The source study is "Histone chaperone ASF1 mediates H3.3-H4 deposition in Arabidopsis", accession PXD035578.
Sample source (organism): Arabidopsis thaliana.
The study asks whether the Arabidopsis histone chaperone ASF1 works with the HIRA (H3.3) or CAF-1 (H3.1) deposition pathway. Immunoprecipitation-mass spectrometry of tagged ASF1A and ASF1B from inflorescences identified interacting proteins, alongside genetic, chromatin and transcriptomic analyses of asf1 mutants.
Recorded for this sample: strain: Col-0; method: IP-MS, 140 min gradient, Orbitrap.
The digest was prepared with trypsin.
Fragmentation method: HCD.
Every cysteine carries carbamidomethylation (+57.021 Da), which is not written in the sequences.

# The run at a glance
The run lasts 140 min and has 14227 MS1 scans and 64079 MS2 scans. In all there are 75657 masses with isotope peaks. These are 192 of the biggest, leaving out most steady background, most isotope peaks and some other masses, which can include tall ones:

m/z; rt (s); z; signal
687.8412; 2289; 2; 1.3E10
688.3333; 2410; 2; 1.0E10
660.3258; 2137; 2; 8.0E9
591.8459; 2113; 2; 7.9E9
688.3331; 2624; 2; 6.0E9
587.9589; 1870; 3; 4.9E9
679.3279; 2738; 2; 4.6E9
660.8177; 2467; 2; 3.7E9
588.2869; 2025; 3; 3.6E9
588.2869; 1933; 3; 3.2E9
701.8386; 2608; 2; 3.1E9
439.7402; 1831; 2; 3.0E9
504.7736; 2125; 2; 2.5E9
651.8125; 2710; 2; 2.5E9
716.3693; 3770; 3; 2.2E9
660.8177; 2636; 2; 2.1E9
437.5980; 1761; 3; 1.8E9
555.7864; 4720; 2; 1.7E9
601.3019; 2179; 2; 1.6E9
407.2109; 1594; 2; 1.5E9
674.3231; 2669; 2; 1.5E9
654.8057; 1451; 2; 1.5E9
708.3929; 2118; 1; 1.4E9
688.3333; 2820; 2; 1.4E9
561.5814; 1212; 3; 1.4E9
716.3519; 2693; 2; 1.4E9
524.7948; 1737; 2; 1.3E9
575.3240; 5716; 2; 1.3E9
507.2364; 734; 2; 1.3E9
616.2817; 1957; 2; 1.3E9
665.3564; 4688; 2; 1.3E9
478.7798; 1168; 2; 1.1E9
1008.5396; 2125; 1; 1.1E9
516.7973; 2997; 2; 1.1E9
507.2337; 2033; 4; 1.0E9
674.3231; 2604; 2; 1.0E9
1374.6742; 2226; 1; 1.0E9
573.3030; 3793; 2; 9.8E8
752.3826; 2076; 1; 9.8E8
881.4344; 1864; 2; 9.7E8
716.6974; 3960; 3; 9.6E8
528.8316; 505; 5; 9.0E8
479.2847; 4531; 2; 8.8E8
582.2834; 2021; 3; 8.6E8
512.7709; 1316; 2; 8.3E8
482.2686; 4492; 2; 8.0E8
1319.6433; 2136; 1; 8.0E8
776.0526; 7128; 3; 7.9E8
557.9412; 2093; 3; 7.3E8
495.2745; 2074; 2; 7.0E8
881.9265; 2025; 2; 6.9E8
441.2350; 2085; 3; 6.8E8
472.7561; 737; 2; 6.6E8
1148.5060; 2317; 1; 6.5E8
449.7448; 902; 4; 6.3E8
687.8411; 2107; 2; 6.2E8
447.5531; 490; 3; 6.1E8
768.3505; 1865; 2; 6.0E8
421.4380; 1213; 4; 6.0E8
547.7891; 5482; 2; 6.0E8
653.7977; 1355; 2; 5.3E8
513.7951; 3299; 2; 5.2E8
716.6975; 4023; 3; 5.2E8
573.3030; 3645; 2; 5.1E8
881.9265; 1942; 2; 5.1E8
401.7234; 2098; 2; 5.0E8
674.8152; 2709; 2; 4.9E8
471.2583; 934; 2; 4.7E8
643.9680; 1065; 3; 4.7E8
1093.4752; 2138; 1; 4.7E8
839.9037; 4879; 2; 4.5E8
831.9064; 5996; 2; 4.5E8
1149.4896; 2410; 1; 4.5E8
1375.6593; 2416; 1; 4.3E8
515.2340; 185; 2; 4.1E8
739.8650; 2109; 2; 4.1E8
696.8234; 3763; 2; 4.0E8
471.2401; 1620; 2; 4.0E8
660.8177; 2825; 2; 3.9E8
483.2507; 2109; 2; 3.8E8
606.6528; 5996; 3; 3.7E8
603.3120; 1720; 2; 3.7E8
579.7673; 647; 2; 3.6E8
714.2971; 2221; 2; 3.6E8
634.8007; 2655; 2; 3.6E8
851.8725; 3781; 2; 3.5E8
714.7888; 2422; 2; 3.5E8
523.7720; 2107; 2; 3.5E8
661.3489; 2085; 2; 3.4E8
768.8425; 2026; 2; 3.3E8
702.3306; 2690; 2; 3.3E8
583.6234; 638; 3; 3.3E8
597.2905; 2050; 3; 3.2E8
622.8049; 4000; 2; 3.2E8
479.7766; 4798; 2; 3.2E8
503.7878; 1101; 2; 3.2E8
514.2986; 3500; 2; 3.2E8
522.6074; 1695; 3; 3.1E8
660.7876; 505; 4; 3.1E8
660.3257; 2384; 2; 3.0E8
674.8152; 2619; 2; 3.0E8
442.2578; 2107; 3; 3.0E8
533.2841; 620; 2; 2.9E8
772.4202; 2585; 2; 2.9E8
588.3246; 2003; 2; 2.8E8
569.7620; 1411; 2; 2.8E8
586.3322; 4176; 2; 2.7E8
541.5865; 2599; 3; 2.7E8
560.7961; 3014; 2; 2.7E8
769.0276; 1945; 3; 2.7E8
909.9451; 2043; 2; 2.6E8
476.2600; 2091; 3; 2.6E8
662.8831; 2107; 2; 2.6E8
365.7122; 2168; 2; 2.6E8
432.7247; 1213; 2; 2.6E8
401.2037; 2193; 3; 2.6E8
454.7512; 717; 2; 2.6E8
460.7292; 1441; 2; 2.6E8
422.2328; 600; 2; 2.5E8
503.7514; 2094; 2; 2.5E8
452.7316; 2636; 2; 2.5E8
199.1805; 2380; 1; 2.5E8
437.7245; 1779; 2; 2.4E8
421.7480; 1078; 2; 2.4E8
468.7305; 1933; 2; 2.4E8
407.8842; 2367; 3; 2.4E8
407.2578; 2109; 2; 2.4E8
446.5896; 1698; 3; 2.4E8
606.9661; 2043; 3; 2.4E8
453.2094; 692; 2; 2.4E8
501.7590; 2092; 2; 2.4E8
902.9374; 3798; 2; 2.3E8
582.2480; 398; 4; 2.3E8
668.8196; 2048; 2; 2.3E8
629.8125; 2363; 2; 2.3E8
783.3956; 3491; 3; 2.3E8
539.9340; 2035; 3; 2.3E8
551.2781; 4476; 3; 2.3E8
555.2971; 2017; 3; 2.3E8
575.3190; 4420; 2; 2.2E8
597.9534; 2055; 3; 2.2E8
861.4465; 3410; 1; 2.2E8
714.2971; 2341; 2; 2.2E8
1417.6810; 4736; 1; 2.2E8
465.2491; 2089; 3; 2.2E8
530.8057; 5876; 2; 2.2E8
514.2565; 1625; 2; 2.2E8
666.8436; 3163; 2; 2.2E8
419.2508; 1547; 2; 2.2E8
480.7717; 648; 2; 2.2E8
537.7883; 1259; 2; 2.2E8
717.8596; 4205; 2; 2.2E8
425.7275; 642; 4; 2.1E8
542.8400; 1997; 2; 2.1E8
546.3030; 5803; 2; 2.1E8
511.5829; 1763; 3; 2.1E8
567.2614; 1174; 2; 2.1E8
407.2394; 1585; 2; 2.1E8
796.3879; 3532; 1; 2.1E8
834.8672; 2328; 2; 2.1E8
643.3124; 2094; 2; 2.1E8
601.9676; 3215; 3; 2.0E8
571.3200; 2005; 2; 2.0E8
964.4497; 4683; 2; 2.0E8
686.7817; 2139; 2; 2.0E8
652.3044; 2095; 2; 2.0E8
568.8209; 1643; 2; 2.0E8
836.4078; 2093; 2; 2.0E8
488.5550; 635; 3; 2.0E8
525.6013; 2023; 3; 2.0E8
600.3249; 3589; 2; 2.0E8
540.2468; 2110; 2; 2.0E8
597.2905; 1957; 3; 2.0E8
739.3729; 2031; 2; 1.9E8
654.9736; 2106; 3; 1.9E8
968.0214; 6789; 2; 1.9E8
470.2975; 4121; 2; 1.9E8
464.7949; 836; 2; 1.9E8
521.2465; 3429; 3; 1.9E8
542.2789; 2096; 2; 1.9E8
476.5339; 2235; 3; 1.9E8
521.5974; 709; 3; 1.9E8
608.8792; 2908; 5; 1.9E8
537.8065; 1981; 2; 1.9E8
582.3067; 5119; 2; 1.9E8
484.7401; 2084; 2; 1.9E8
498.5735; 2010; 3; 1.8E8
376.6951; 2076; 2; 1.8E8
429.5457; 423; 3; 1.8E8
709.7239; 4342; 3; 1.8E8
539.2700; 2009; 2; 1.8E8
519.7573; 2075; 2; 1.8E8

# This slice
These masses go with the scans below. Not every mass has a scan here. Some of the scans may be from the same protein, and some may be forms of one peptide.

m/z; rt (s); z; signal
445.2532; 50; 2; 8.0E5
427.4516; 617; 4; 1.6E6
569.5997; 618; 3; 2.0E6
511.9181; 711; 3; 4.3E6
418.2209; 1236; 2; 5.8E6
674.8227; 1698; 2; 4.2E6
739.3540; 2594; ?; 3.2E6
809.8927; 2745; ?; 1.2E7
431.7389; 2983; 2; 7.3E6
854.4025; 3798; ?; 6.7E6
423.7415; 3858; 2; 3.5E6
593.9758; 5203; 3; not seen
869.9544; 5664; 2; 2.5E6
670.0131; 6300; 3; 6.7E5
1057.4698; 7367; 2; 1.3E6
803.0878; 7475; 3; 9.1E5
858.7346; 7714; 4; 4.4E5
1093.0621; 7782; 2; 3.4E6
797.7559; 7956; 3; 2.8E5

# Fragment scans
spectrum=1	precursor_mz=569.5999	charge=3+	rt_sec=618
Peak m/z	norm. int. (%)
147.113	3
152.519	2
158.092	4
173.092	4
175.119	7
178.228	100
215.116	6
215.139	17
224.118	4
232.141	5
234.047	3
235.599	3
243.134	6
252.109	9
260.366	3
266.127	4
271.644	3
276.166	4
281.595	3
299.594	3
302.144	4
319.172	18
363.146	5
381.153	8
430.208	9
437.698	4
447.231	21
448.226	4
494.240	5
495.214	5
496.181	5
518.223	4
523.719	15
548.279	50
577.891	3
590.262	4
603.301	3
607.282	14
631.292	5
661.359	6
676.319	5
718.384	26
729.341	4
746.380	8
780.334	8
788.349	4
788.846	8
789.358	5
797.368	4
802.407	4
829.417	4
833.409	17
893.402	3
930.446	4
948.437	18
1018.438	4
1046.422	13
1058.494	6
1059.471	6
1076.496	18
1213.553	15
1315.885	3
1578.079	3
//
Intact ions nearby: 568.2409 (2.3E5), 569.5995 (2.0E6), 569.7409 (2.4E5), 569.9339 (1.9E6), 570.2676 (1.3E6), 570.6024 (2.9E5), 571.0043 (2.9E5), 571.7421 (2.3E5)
Assignment: IENHHQDDGLTQSGR
How sure: 99%
From: Protein IQ-DOMAIN 29 (IQD29, A0A1P8B0B7)
Ions assigned: 158.092 is y1-NH3, 175.119 is y1, 215.116 is y2-NH3, 215.139 is a2, 224.118 is y4++, 232.141 is y2, 243.134 is b2, 252.109 is internal NH, 266.127 is y5-NH3++, 302.144 is y3-NH3, 319.172 is y3, 381.153 is internal ENH, 430.208 is y4-NH3, 437.698 is b7++, 447.231 is y4, 494.240 is b4, 495.214 is b8++, 496.181 is internal HQDD, 523.719 is b9++, 548.279 is y5, 603.301 is a5, 607.282 is y11++, 631.292 is b5, 661.359 is y6, 718.384 is y7, 788.349 is y14-H2O++, 788.846 is y14-NH3++, 833.409 is y8, 948.437 is y9, 1018.438 is a9, 1046.422 is b9, 1058.494 is y10-H2O, 1059.471 is y10-NH3, 1076.496 is y10, 1213.553 is y11

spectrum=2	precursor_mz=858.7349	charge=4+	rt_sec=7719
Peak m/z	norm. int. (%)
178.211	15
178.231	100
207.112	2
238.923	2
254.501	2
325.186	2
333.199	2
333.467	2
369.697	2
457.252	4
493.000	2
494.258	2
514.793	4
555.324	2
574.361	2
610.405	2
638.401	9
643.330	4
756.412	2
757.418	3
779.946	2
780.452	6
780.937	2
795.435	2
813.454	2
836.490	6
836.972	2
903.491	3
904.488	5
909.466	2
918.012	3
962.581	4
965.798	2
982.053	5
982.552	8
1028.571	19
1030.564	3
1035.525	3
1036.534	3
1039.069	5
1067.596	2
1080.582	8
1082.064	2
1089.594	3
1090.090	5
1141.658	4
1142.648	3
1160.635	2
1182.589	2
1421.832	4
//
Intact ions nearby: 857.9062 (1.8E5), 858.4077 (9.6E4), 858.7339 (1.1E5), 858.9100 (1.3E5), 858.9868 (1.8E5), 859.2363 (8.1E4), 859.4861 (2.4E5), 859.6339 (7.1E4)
Assignment: RVTLPAPLNFVNVHLYQNTILPTQQGGLISK
How sure: 90%
From: Alpha-xylosidase 1 (XYL1, Q9S7Y7)
Ions assigned: 325.186 is internal PLN, 457.252 is y9-H2O++, 514.793 is y10++, 555.324 is b10++, 574.361 is y6, 610.405 is a6, 638.401 is b6, 779.946 is b14++, 813.454 is y8-NH3, 836.490 is b15++, 918.012 is b16++, 962.581 is b9, 982.053 is b17++, 982.552 is b17++ M+1, 1028.571 is y10, 1030.564 is b18-NH3++, 1039.069 is b18++, 1080.582 is b19-H2O++, 1089.594 is b19++, 1090.090 is b19++ M+1, 1141.658 is y11, 1421.832 is b13

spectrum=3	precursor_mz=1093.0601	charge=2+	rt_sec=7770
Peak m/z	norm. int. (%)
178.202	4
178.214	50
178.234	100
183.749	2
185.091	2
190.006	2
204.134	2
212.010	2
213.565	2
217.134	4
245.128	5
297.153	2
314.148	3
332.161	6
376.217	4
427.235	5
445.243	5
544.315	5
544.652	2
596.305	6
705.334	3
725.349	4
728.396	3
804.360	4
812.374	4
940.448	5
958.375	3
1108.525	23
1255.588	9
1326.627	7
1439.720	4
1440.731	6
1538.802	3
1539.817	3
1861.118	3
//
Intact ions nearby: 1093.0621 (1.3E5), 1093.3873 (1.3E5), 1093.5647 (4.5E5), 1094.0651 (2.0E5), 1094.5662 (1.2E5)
Assignment: TTPFSLVIAFPAGASEGYATGK
How sure: 99%
From: Alpha-xylosidase 1 (XYL1, Q9S7Y7)
Ions assigned: 185.091 is b2-H2O, 204.134 is y2, 297.153 is internal PAGA, 314.148 is internal PFS-H2O, 332.161 is internal PFS, 376.217 is y4, 445.243 is internal PFSL, 544.315 is internal PFSLV, 596.305 is y6, 725.349 is y7, 728.396 is b7-H2O, 812.374 is y8, 940.448 is y10, 1108.525 is y12, 1255.588 is y13, 1326.627 is y14, 1439.720 is y15, 1440.731 is y15 M+1, 1538.802 is y16, 1539.817 is y16 M+1

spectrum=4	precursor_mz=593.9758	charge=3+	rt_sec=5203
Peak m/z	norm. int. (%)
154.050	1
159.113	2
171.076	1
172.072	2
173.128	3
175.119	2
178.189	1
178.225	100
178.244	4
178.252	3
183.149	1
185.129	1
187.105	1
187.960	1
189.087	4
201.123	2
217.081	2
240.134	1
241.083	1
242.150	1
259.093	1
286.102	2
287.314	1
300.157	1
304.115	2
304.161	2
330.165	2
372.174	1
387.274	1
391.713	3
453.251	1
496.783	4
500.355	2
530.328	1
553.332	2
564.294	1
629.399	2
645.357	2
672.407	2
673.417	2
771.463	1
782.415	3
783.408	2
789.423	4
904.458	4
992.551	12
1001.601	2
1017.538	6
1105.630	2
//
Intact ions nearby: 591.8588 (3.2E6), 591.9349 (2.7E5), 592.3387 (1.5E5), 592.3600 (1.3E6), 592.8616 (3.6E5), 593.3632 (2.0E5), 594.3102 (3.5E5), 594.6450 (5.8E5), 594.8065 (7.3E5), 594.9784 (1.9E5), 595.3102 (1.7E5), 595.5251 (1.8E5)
Assignment: SESLEEIPIHDELIR
How sure: 99%
From: hypothetical protein (AT9943_LOCUS8862, A0A7G2EFB2)
Ions assigned: 175.119 is y1, 189.087 is a2, 217.081 is b2, 286.102 is b3-H2O, 304.115 is b3, 391.713 is y6++, 496.783 is y8++, 530.328 is y4, 553.332 is y9++, 645.357 is y5, 782.415 is y6, 992.551 is y8, 1105.630 is y9

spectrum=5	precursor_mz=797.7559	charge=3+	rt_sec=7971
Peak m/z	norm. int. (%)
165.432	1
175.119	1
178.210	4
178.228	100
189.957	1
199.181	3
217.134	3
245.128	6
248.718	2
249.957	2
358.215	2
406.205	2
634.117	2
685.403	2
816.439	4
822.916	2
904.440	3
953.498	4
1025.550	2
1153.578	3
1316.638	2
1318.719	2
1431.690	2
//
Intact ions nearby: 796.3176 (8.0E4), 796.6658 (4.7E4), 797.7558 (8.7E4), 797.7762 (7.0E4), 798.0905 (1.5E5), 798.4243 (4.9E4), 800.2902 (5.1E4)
Assignment: ILPFLYTLNYEAHMTGAPIAR
How sure: 90%
From: Alpha-xylosidase 1 (XYL1, Q9S7Y7)
Ions assigned: 175.119 is y1, 199.181 is a2, 685.403 is y7, 816.439 is y8, 822.916 is y15++, 953.498 is y9, 1153.578 is y11, 1316.638 is y12

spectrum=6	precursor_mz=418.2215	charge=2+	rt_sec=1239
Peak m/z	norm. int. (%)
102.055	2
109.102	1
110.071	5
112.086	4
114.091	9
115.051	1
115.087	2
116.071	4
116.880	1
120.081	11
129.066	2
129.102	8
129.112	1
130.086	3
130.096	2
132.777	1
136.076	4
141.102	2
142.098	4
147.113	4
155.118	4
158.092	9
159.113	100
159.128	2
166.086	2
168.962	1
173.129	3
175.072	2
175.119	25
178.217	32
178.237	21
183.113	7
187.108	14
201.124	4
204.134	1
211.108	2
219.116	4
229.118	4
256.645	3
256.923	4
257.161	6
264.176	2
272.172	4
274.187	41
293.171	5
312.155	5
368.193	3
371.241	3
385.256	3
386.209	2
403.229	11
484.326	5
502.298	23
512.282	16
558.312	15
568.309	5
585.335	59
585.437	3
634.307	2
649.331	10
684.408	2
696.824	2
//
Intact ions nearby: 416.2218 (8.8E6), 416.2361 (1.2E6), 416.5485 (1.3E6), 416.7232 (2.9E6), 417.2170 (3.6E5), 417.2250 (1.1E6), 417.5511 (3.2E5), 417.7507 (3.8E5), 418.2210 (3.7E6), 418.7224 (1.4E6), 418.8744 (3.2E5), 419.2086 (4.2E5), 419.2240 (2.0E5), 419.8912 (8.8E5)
Assignment: SVM(ox)VEVR
How sure: 98%
From: Alpha-xylosidase 1 (XYL1, Q9S7Y7)
Ions assigned: 102.055 is E immonium, 112.086 is R-NH3 immonium, 129.112 is R immonium, 158.092 is y1-NH3, 159.113 is a2, 175.119 is y1, 187.108 is b2, 201.124 is internal VE-CO, 211.108 is internal VE-H2O, 229.118 is internal VE, 257.161 is y2-NH3, 274.187 is y2, 403.229 is y3, 502.298 is y4, 585.335 is y5-CH4SO, 649.331 is y5, 684.408 is y6-CH4SO

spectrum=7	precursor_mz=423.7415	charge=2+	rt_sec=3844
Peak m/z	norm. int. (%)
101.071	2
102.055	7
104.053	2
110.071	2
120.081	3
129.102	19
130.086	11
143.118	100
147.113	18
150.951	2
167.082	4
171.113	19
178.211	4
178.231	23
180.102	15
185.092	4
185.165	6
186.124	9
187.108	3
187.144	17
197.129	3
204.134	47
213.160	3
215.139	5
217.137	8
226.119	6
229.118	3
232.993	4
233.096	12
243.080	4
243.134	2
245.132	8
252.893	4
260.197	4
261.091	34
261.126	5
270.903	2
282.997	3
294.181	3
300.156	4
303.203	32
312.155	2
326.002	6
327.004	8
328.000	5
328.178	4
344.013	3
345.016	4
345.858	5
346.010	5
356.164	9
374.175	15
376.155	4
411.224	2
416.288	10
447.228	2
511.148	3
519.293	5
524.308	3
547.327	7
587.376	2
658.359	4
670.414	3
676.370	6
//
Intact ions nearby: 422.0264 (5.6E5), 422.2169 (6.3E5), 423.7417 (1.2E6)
Assignment: GLEMLVGK
How sure: 99%
From: Alpha-xylosidase 1 (XYL1, Q9S7Y7) (or a close relative)
Ions assigned: 102.055 is E immonium, 104.053 is M immonium, 129.102 is y1-H2O, 130.086 is y1-NH3, 143.118 is a2, 147.113 is y1, 171.113 is b2, 185.165 is internal LV-CO, 186.124 is y2-H2O, 187.108 is y2-NH3, 204.134 is y2, 213.160 is internal LV, 215.139 is internal LE-CO, 217.137 is internal ML-CO, 233.096 is internal EM-CO, 243.080 is internal EM-H2O, 243.134 is internal LE, 245.132 is internal ML, 261.091 is internal EM, 300.156 is b3, 303.203 is y3, 356.164 is internal LEM-H2O, 374.175 is internal LEM, 416.288 is y4, 547.327 is y5, 658.359 is y6-H2O, 676.370 is y6

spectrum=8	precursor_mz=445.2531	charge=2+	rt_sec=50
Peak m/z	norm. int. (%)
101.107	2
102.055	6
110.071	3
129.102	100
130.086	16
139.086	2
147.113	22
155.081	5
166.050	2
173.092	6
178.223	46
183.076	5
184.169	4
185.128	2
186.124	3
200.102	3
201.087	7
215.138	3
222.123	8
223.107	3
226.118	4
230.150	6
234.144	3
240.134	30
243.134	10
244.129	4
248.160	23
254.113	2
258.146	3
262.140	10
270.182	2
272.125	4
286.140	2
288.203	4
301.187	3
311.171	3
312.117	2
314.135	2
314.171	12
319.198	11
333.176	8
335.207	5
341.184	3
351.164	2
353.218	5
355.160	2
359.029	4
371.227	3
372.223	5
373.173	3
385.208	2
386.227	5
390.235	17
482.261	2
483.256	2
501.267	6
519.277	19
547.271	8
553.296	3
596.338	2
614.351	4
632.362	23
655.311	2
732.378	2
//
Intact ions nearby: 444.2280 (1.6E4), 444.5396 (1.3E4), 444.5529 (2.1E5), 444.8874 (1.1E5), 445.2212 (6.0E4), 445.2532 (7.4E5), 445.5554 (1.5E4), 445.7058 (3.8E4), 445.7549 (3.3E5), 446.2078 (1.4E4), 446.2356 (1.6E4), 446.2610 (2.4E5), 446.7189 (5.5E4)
Assignment: EKIEAATK
How sure: 90%
Ions assigned: 101.107 is K immonium, 102.055 is a1, 129.102 is y1-H2O, 130.086 is y1-NH3, 147.113 is y1, 226.118 is internal AAT-H2O, 230.150 is a2, 240.134 is b2-H2O, 244.129 is internal AAT, 248.160 is y2, 254.113 is internal EAA-H2O, 258.146 is b2, 272.125 is internal EAA, 301.187 is y3-H2O, 314.171 is internal IEA, 319.198 is y3, 353.218 is b3-H2O, 371.227 is b3, 372.223 is y4-H2O, 373.173 is internal EAAT, 385.208 is internal IEAA, 390.235 is y4, 482.261 is b4-H2O, 501.267 is y5-H2O, 519.277 is y5, 553.296 is b5-H2O, 614.351 is y6-H2O, 632.362 is y6

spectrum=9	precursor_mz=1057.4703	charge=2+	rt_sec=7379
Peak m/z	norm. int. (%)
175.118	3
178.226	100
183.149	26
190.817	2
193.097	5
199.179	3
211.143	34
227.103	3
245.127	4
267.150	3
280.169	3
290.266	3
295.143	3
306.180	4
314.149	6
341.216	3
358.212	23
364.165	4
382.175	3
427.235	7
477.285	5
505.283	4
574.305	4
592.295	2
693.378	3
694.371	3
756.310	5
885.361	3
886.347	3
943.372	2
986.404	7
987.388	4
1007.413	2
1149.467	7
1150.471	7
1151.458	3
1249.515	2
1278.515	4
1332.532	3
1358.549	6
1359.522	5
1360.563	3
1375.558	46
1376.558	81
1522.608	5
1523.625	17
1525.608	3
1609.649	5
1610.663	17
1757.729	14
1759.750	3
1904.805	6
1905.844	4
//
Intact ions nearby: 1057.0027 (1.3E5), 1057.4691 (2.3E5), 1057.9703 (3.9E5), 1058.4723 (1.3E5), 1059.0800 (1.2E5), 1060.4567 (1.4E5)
Assignment: PLFFSFPEYTECYGNSR
How sure: 99%
From: Alpha-xylosidase 1 (XYL1, Q9S7Y7)
Ions assigned: 175.118 is y1, 183.149 is a2, 211.143 is b2, 245.127 is y2-NH3, 358.212 is b3, 364.165 is internal FFS-H2O, 382.175 is internal FFS, 477.285 is a4, 505.283 is b4, 574.305 is b5-H2O, 756.310 is y6, 885.361 is y7, 986.404 is y8, 1149.467 is y9, 1150.471 is y9 M+1, 1278.515 is y10, 1358.549 is y11-NH3, 1375.558 is y11, 1522.608 is y12, 1609.649 is y13

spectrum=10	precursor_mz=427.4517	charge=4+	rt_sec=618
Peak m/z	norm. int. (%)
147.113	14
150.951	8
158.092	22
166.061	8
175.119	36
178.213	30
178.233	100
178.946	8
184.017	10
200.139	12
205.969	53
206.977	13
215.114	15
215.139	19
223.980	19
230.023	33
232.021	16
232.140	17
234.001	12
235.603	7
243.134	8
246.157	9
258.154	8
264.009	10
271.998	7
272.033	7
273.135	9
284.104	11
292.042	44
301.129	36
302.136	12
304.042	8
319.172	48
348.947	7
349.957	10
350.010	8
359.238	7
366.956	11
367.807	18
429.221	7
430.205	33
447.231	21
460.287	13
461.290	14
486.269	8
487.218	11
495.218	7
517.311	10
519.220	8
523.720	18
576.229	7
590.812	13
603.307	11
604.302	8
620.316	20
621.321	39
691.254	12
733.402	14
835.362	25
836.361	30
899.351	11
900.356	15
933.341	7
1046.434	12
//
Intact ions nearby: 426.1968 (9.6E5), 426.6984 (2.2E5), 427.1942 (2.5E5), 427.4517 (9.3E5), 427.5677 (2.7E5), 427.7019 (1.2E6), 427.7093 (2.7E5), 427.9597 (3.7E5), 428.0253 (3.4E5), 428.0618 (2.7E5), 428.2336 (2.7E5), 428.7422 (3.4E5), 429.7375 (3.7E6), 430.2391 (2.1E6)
The same neutral mass as scan 1, in a different charge state and at about the same time. Shared peaks include that scan's b2, b9, b9++, y1, y2, y3 and y4.
Assignment: IENHHQDDGLTQSGR
How sure: 90%
From: Protein IQ-DOMAIN 29 (IQD29, A0A1P8B0B7)
Ions assigned: 158.092 is y1-NH3, 175.119 is y1, 215.114 is y2-NH3, 215.139 is a2, 232.140 is y2, 243.134 is b2, 319.172 is y3, 429.221 is y4-H2O, 430.205 is y4-NH3, 447.231 is y4, 523.720 is b9++, 1046.434 is b9

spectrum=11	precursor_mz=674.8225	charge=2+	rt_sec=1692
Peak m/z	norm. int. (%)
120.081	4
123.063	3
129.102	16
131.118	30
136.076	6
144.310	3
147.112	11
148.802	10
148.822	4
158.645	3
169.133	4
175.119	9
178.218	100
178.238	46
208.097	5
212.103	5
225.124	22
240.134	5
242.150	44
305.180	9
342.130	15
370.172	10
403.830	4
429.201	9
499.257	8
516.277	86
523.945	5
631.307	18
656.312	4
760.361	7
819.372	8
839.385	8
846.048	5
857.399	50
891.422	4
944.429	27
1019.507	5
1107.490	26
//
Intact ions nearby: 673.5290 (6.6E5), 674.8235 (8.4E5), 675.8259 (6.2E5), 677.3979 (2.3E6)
Assignment: IQYSPEDPNSAK
How sure: 99%
From: Protein IQ-DOMAIN 29 (IQD29, A0A1P8B0B7)
Ions assigned: 129.102 is y1-H2O, 136.076 is Y immonium, 147.112 is y1, 212.103 is internal PN, 225.124 is b2-NH3, 242.150 is b2, 305.180 is y3, 342.130 is internal PED, 370.172 is internal PNSA, 429.201 is y8++, 499.257 is y5-NH3, 516.277 is y5, 631.307 is y6, 839.385 is y8-H2O, 857.399 is y8, 944.429 is y9, 1107.490 is y10

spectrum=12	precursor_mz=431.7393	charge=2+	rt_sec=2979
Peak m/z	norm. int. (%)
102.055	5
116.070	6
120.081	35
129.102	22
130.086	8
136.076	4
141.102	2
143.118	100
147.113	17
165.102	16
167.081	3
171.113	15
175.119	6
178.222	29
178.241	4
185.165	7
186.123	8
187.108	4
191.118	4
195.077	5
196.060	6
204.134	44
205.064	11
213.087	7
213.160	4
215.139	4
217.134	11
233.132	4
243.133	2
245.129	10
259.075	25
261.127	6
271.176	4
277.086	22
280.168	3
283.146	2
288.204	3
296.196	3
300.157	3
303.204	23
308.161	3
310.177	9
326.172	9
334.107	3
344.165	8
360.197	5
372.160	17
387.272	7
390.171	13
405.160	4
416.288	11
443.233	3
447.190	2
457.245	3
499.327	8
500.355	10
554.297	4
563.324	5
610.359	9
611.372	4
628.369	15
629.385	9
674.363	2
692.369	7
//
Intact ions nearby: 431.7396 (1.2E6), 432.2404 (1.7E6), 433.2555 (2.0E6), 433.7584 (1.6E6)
Compared with scan 7, this peptide measures about 16.00 Da heavier. Recurring here: that scan's b2, b3, y1, y2, y3 and y4. Moved by the same mass: scan 7's y5 to 563.324, y6 to 692.369.
Assignment: GLEM(ox)LVGK
How sure: 99%
From: Alpha-xylosidase 1 (XYL1, Q9S7Y7) (or a close relative)
Ions assigned: 102.055 is E immonium, 129.102 is y1-H2O, 130.086 is y1-NH3, 143.118 is a2, 147.113 is y1, 171.113 is b2, 186.123 is y2-H2O, 187.108 is y2-NH3, 204.134 is y2, 300.157 is b3, 303.204 is y3, 360.197 is internal M(ox)LV, 372.160 is internal LEM(ox)-H2O, 390.171 is internal LEM(ox), 416.288 is y4, 447.190 is b4, 499.327 is y5-CH4SO, 563.324 is y5, 628.369 is y6-CH4SO, 674.363 is y6-H2O, 692.369 is y6

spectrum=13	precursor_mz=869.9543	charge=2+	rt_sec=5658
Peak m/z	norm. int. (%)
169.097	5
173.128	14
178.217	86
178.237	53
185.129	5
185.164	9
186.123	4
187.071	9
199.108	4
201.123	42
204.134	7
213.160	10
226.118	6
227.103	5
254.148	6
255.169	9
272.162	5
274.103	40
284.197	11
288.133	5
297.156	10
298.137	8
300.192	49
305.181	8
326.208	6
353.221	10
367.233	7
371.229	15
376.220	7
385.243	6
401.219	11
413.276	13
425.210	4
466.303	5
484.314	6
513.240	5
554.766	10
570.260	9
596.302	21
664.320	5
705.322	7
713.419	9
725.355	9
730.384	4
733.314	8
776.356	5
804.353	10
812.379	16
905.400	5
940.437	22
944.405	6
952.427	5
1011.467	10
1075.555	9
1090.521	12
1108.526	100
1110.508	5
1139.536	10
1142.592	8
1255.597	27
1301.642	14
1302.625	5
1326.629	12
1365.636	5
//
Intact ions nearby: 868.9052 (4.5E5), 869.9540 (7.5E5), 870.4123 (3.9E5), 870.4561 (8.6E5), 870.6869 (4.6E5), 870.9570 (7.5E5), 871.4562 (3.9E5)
Compared with scan 3, the neutral mass is about 446.21 Da lighter. Shared peaks include scan 3's y2, y4, y6, y8, y10, y12, y13 and y14.
Assignment: SLVIAFPAGASEGYATGK
How sure: 99%
From: Alpha-xylosidase 1 (XYL1, Q9S7Y7)
Ions assigned: 169.097 is internal PA, 173.128 is a2, 185.129 is internal IA, 185.164 is internal LV-CO, 186.123 is y2-H2O, 187.071 is internal EG, 201.123 is b2, 204.134 is y2, 213.160 is internal LV, 226.118 is internal PAG, 274.103 is internal SEG, 284.197 is internal VIA, 297.156 is internal PAGA, 300.192 is b3, 305.181 is y3, 376.220 is y4, 413.276 is b4, 466.303 is b5-H2O, 484.314 is b5, 554.766 is y12++, 596.302 is y6, 812.379 is y8, 940.437 is y10, 1011.467 is y11, 1090.521 is y12-H2O, 1108.526 is y12, 1255.597 is y13, 1326.629 is y14

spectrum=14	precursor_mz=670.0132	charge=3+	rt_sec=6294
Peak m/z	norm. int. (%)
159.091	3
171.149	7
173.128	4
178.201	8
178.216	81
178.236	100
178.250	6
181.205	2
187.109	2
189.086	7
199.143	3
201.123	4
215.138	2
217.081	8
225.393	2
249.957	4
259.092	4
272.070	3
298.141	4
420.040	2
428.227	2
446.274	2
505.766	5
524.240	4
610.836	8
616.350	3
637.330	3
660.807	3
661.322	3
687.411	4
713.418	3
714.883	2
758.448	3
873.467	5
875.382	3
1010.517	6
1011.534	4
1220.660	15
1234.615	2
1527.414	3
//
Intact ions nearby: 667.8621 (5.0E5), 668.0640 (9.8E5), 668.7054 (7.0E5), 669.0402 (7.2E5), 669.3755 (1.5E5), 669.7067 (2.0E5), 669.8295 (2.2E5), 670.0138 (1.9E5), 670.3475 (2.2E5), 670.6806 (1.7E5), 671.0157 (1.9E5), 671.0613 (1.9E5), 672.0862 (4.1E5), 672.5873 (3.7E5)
Compared with scan 4, this peptide measures about 228.11 Da heavier. The peaks in common include scan 4's b2. Shifted by that mass, divided by the ion's charge: that scan's y5 to 873.467 (y7 here), y6 to 1010.517 (y8 here), y6++ to 505.766 (y8++ here), y8 to 1220.660 (y10 here), y8++ to 610.836 (y10++ here).
Assignment: SESLEEIPIHDELIRID
How sure: 90%
From: hypothetical protein (AT9943_LOCUS8862, A0A7G2EFB2)
Ions assigned: 189.086 is a2, 217.081 is b2, 428.227 is y7-H2O++, 505.766 is y8++, 610.836 is y10++, 873.467 is y7, 1010.517 is y8, 1220.660 is y10

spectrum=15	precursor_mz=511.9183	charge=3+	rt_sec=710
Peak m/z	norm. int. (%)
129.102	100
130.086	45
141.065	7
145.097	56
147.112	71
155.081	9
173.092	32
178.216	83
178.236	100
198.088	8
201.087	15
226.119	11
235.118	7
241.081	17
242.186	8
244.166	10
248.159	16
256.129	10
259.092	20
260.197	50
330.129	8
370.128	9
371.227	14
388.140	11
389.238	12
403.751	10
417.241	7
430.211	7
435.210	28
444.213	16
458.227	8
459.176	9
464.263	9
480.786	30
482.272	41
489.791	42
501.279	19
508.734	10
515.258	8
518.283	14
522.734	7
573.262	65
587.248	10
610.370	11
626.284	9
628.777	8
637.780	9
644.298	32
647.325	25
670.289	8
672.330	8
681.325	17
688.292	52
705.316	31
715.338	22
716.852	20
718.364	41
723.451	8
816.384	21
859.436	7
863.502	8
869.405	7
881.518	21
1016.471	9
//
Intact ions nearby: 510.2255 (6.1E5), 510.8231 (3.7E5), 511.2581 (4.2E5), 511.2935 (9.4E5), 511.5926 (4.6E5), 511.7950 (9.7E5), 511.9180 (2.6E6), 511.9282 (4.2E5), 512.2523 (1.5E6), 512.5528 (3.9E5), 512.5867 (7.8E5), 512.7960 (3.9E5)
Assignment: TAERDDKAEEELK
How sure: 99%
From: Protein IQ-DOMAIN 29 (IQD29, A0A1P8B0B7)
Ions assigned: 129.102 is y1-H2O, 130.086 is y1-NH3, 145.097 is a2, 147.112 is y1, 155.081 is b2-H2O, 173.092 is b2, 201.087 is internal AE, 241.081 is internal EE-H2O, 242.186 is y2-H2O, 259.092 is internal EE, 260.197 is y2, 330.129 is internal AEE, 371.227 is y3-H2O, 389.238 is y3, 435.210 is b8-H2O++, 444.213 is b8++, 458.227 is b4, 508.734 is b9++, 515.258 is internal RDDK, 518.283 is y4, 573.262 is b5, 628.777 is b11-H2O++, 637.780 is b11++, 647.325 is y5, 670.289 is b6-H2O, 672.330 is y11-H2O++, 681.325 is y11++, 688.292 is b6, 716.852 is y12++, 718.364 is y6, 816.384 is b7, 869.405 is b8-H2O, 1016.471 is b9

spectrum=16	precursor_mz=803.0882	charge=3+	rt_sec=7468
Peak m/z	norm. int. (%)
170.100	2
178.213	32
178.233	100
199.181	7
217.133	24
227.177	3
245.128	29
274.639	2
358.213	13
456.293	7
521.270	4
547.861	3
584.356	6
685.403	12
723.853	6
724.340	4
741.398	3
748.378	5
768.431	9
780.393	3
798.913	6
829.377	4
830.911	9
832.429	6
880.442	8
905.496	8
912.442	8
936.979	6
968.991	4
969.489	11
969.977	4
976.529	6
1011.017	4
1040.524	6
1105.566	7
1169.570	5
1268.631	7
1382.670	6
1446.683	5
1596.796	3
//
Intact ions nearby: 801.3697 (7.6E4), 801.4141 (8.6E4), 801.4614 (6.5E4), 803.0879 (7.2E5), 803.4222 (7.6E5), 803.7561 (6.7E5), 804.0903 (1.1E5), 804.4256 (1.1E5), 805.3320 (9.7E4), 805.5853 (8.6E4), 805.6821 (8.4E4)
Against scan 5, the neutral mass is about 16.00 Da heavier. Shared peaks include that scan's y7. Shifted by that mass, divided by the ion's charge: that scan's y8 to 832.429, y9 to 969.489, y11 to 1169.570, y15++ to 830.911.
Assignment: ILPFLYTLNYEAHM(ox)TGAPIAR
How sure: 99%
From: Alpha-xylosidase 1 (XYL1, Q9S7Y7)
Ions assigned: 199.181 is a2, 227.177 is b2, 358.213 is internal LPF, 456.293 is y4, 584.356 is y6, 685.403 is y7, 723.853 is y13++, 780.393 is y14++, 798.913 is y15-CH4SO++, 830.911 is y15++, 832.429 is y8, 905.496 is y9-CH4SO, 912.442 is b15++, 968.991 is y17++, 969.489 is y9, 976.529 is y10-CH4SO, 1040.524 is y10, 1169.570 is y11, 1446.683 is y13

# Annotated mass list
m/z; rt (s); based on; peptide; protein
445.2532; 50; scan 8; EKIEAATK; -
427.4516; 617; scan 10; IENHHQDDGLTQSGR; IQD29
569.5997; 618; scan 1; IENHHQDDGLTQSGR; IQD29
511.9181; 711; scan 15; TAERDDKAEEELK; IQD29
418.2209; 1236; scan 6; SVM(ox)VEVR; XYL1
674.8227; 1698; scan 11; IQYSPEDPNSAK; IQD29
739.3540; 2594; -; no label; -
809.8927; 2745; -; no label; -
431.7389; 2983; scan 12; GLEM(ox)LVGK; XYL1 (or a close relative)
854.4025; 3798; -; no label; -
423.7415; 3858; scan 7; GLEMLVGK; XYL1 (or a close relative)
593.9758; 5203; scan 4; SESLEEIPIHDELIR; hypothetical protein (A0A7G2EFB2)
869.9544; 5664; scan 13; SLVIAFPAGASEGYATGK; XYL1
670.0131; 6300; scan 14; SESLEEIPIHDELIRID; hypothetical protein (A0A7G2EFB2)
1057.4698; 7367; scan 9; PLFFSFPEYTECYGNSR; XYL1
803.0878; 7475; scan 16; ILPFLYTLNYEAHM(ox)TGAPIAR; XYL1
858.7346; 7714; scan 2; RVTLPAPLNFVNVHLYQNTILPTQQGGLISK; XYL1
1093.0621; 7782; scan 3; TTPFSLVIAFPAGASEGYATGK; XYL1
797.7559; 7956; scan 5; ILPFLYTLNYEAHMTGAPIAR; XYL1

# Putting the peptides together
- Scans 1, 10, 11 and 15: 3 peptides of Protein IQ-DOMAIN 29 (IQD29, A0A1P8B0B7). These scans cover residues 224-235, 437-449 and 493-507 of its 597 residues.
- Scans 2, 3, 5, 6, 7, 9, 12, 13 and 16: 7 peptides of Alpha-xylosidase 1 (XYL1, Q9S7Y7). These scans cover residues 651-688, 735-765, 769-790 and 890-904 of its 915 residues. 1 of the peptides could also come from a close relative.
- Scans 4 and 14: 2 peptides of hypothetical protein (AT9943_LOCUS8862, A0A7G2EFB2). These scans cover residues 385-401 of its 483 residues.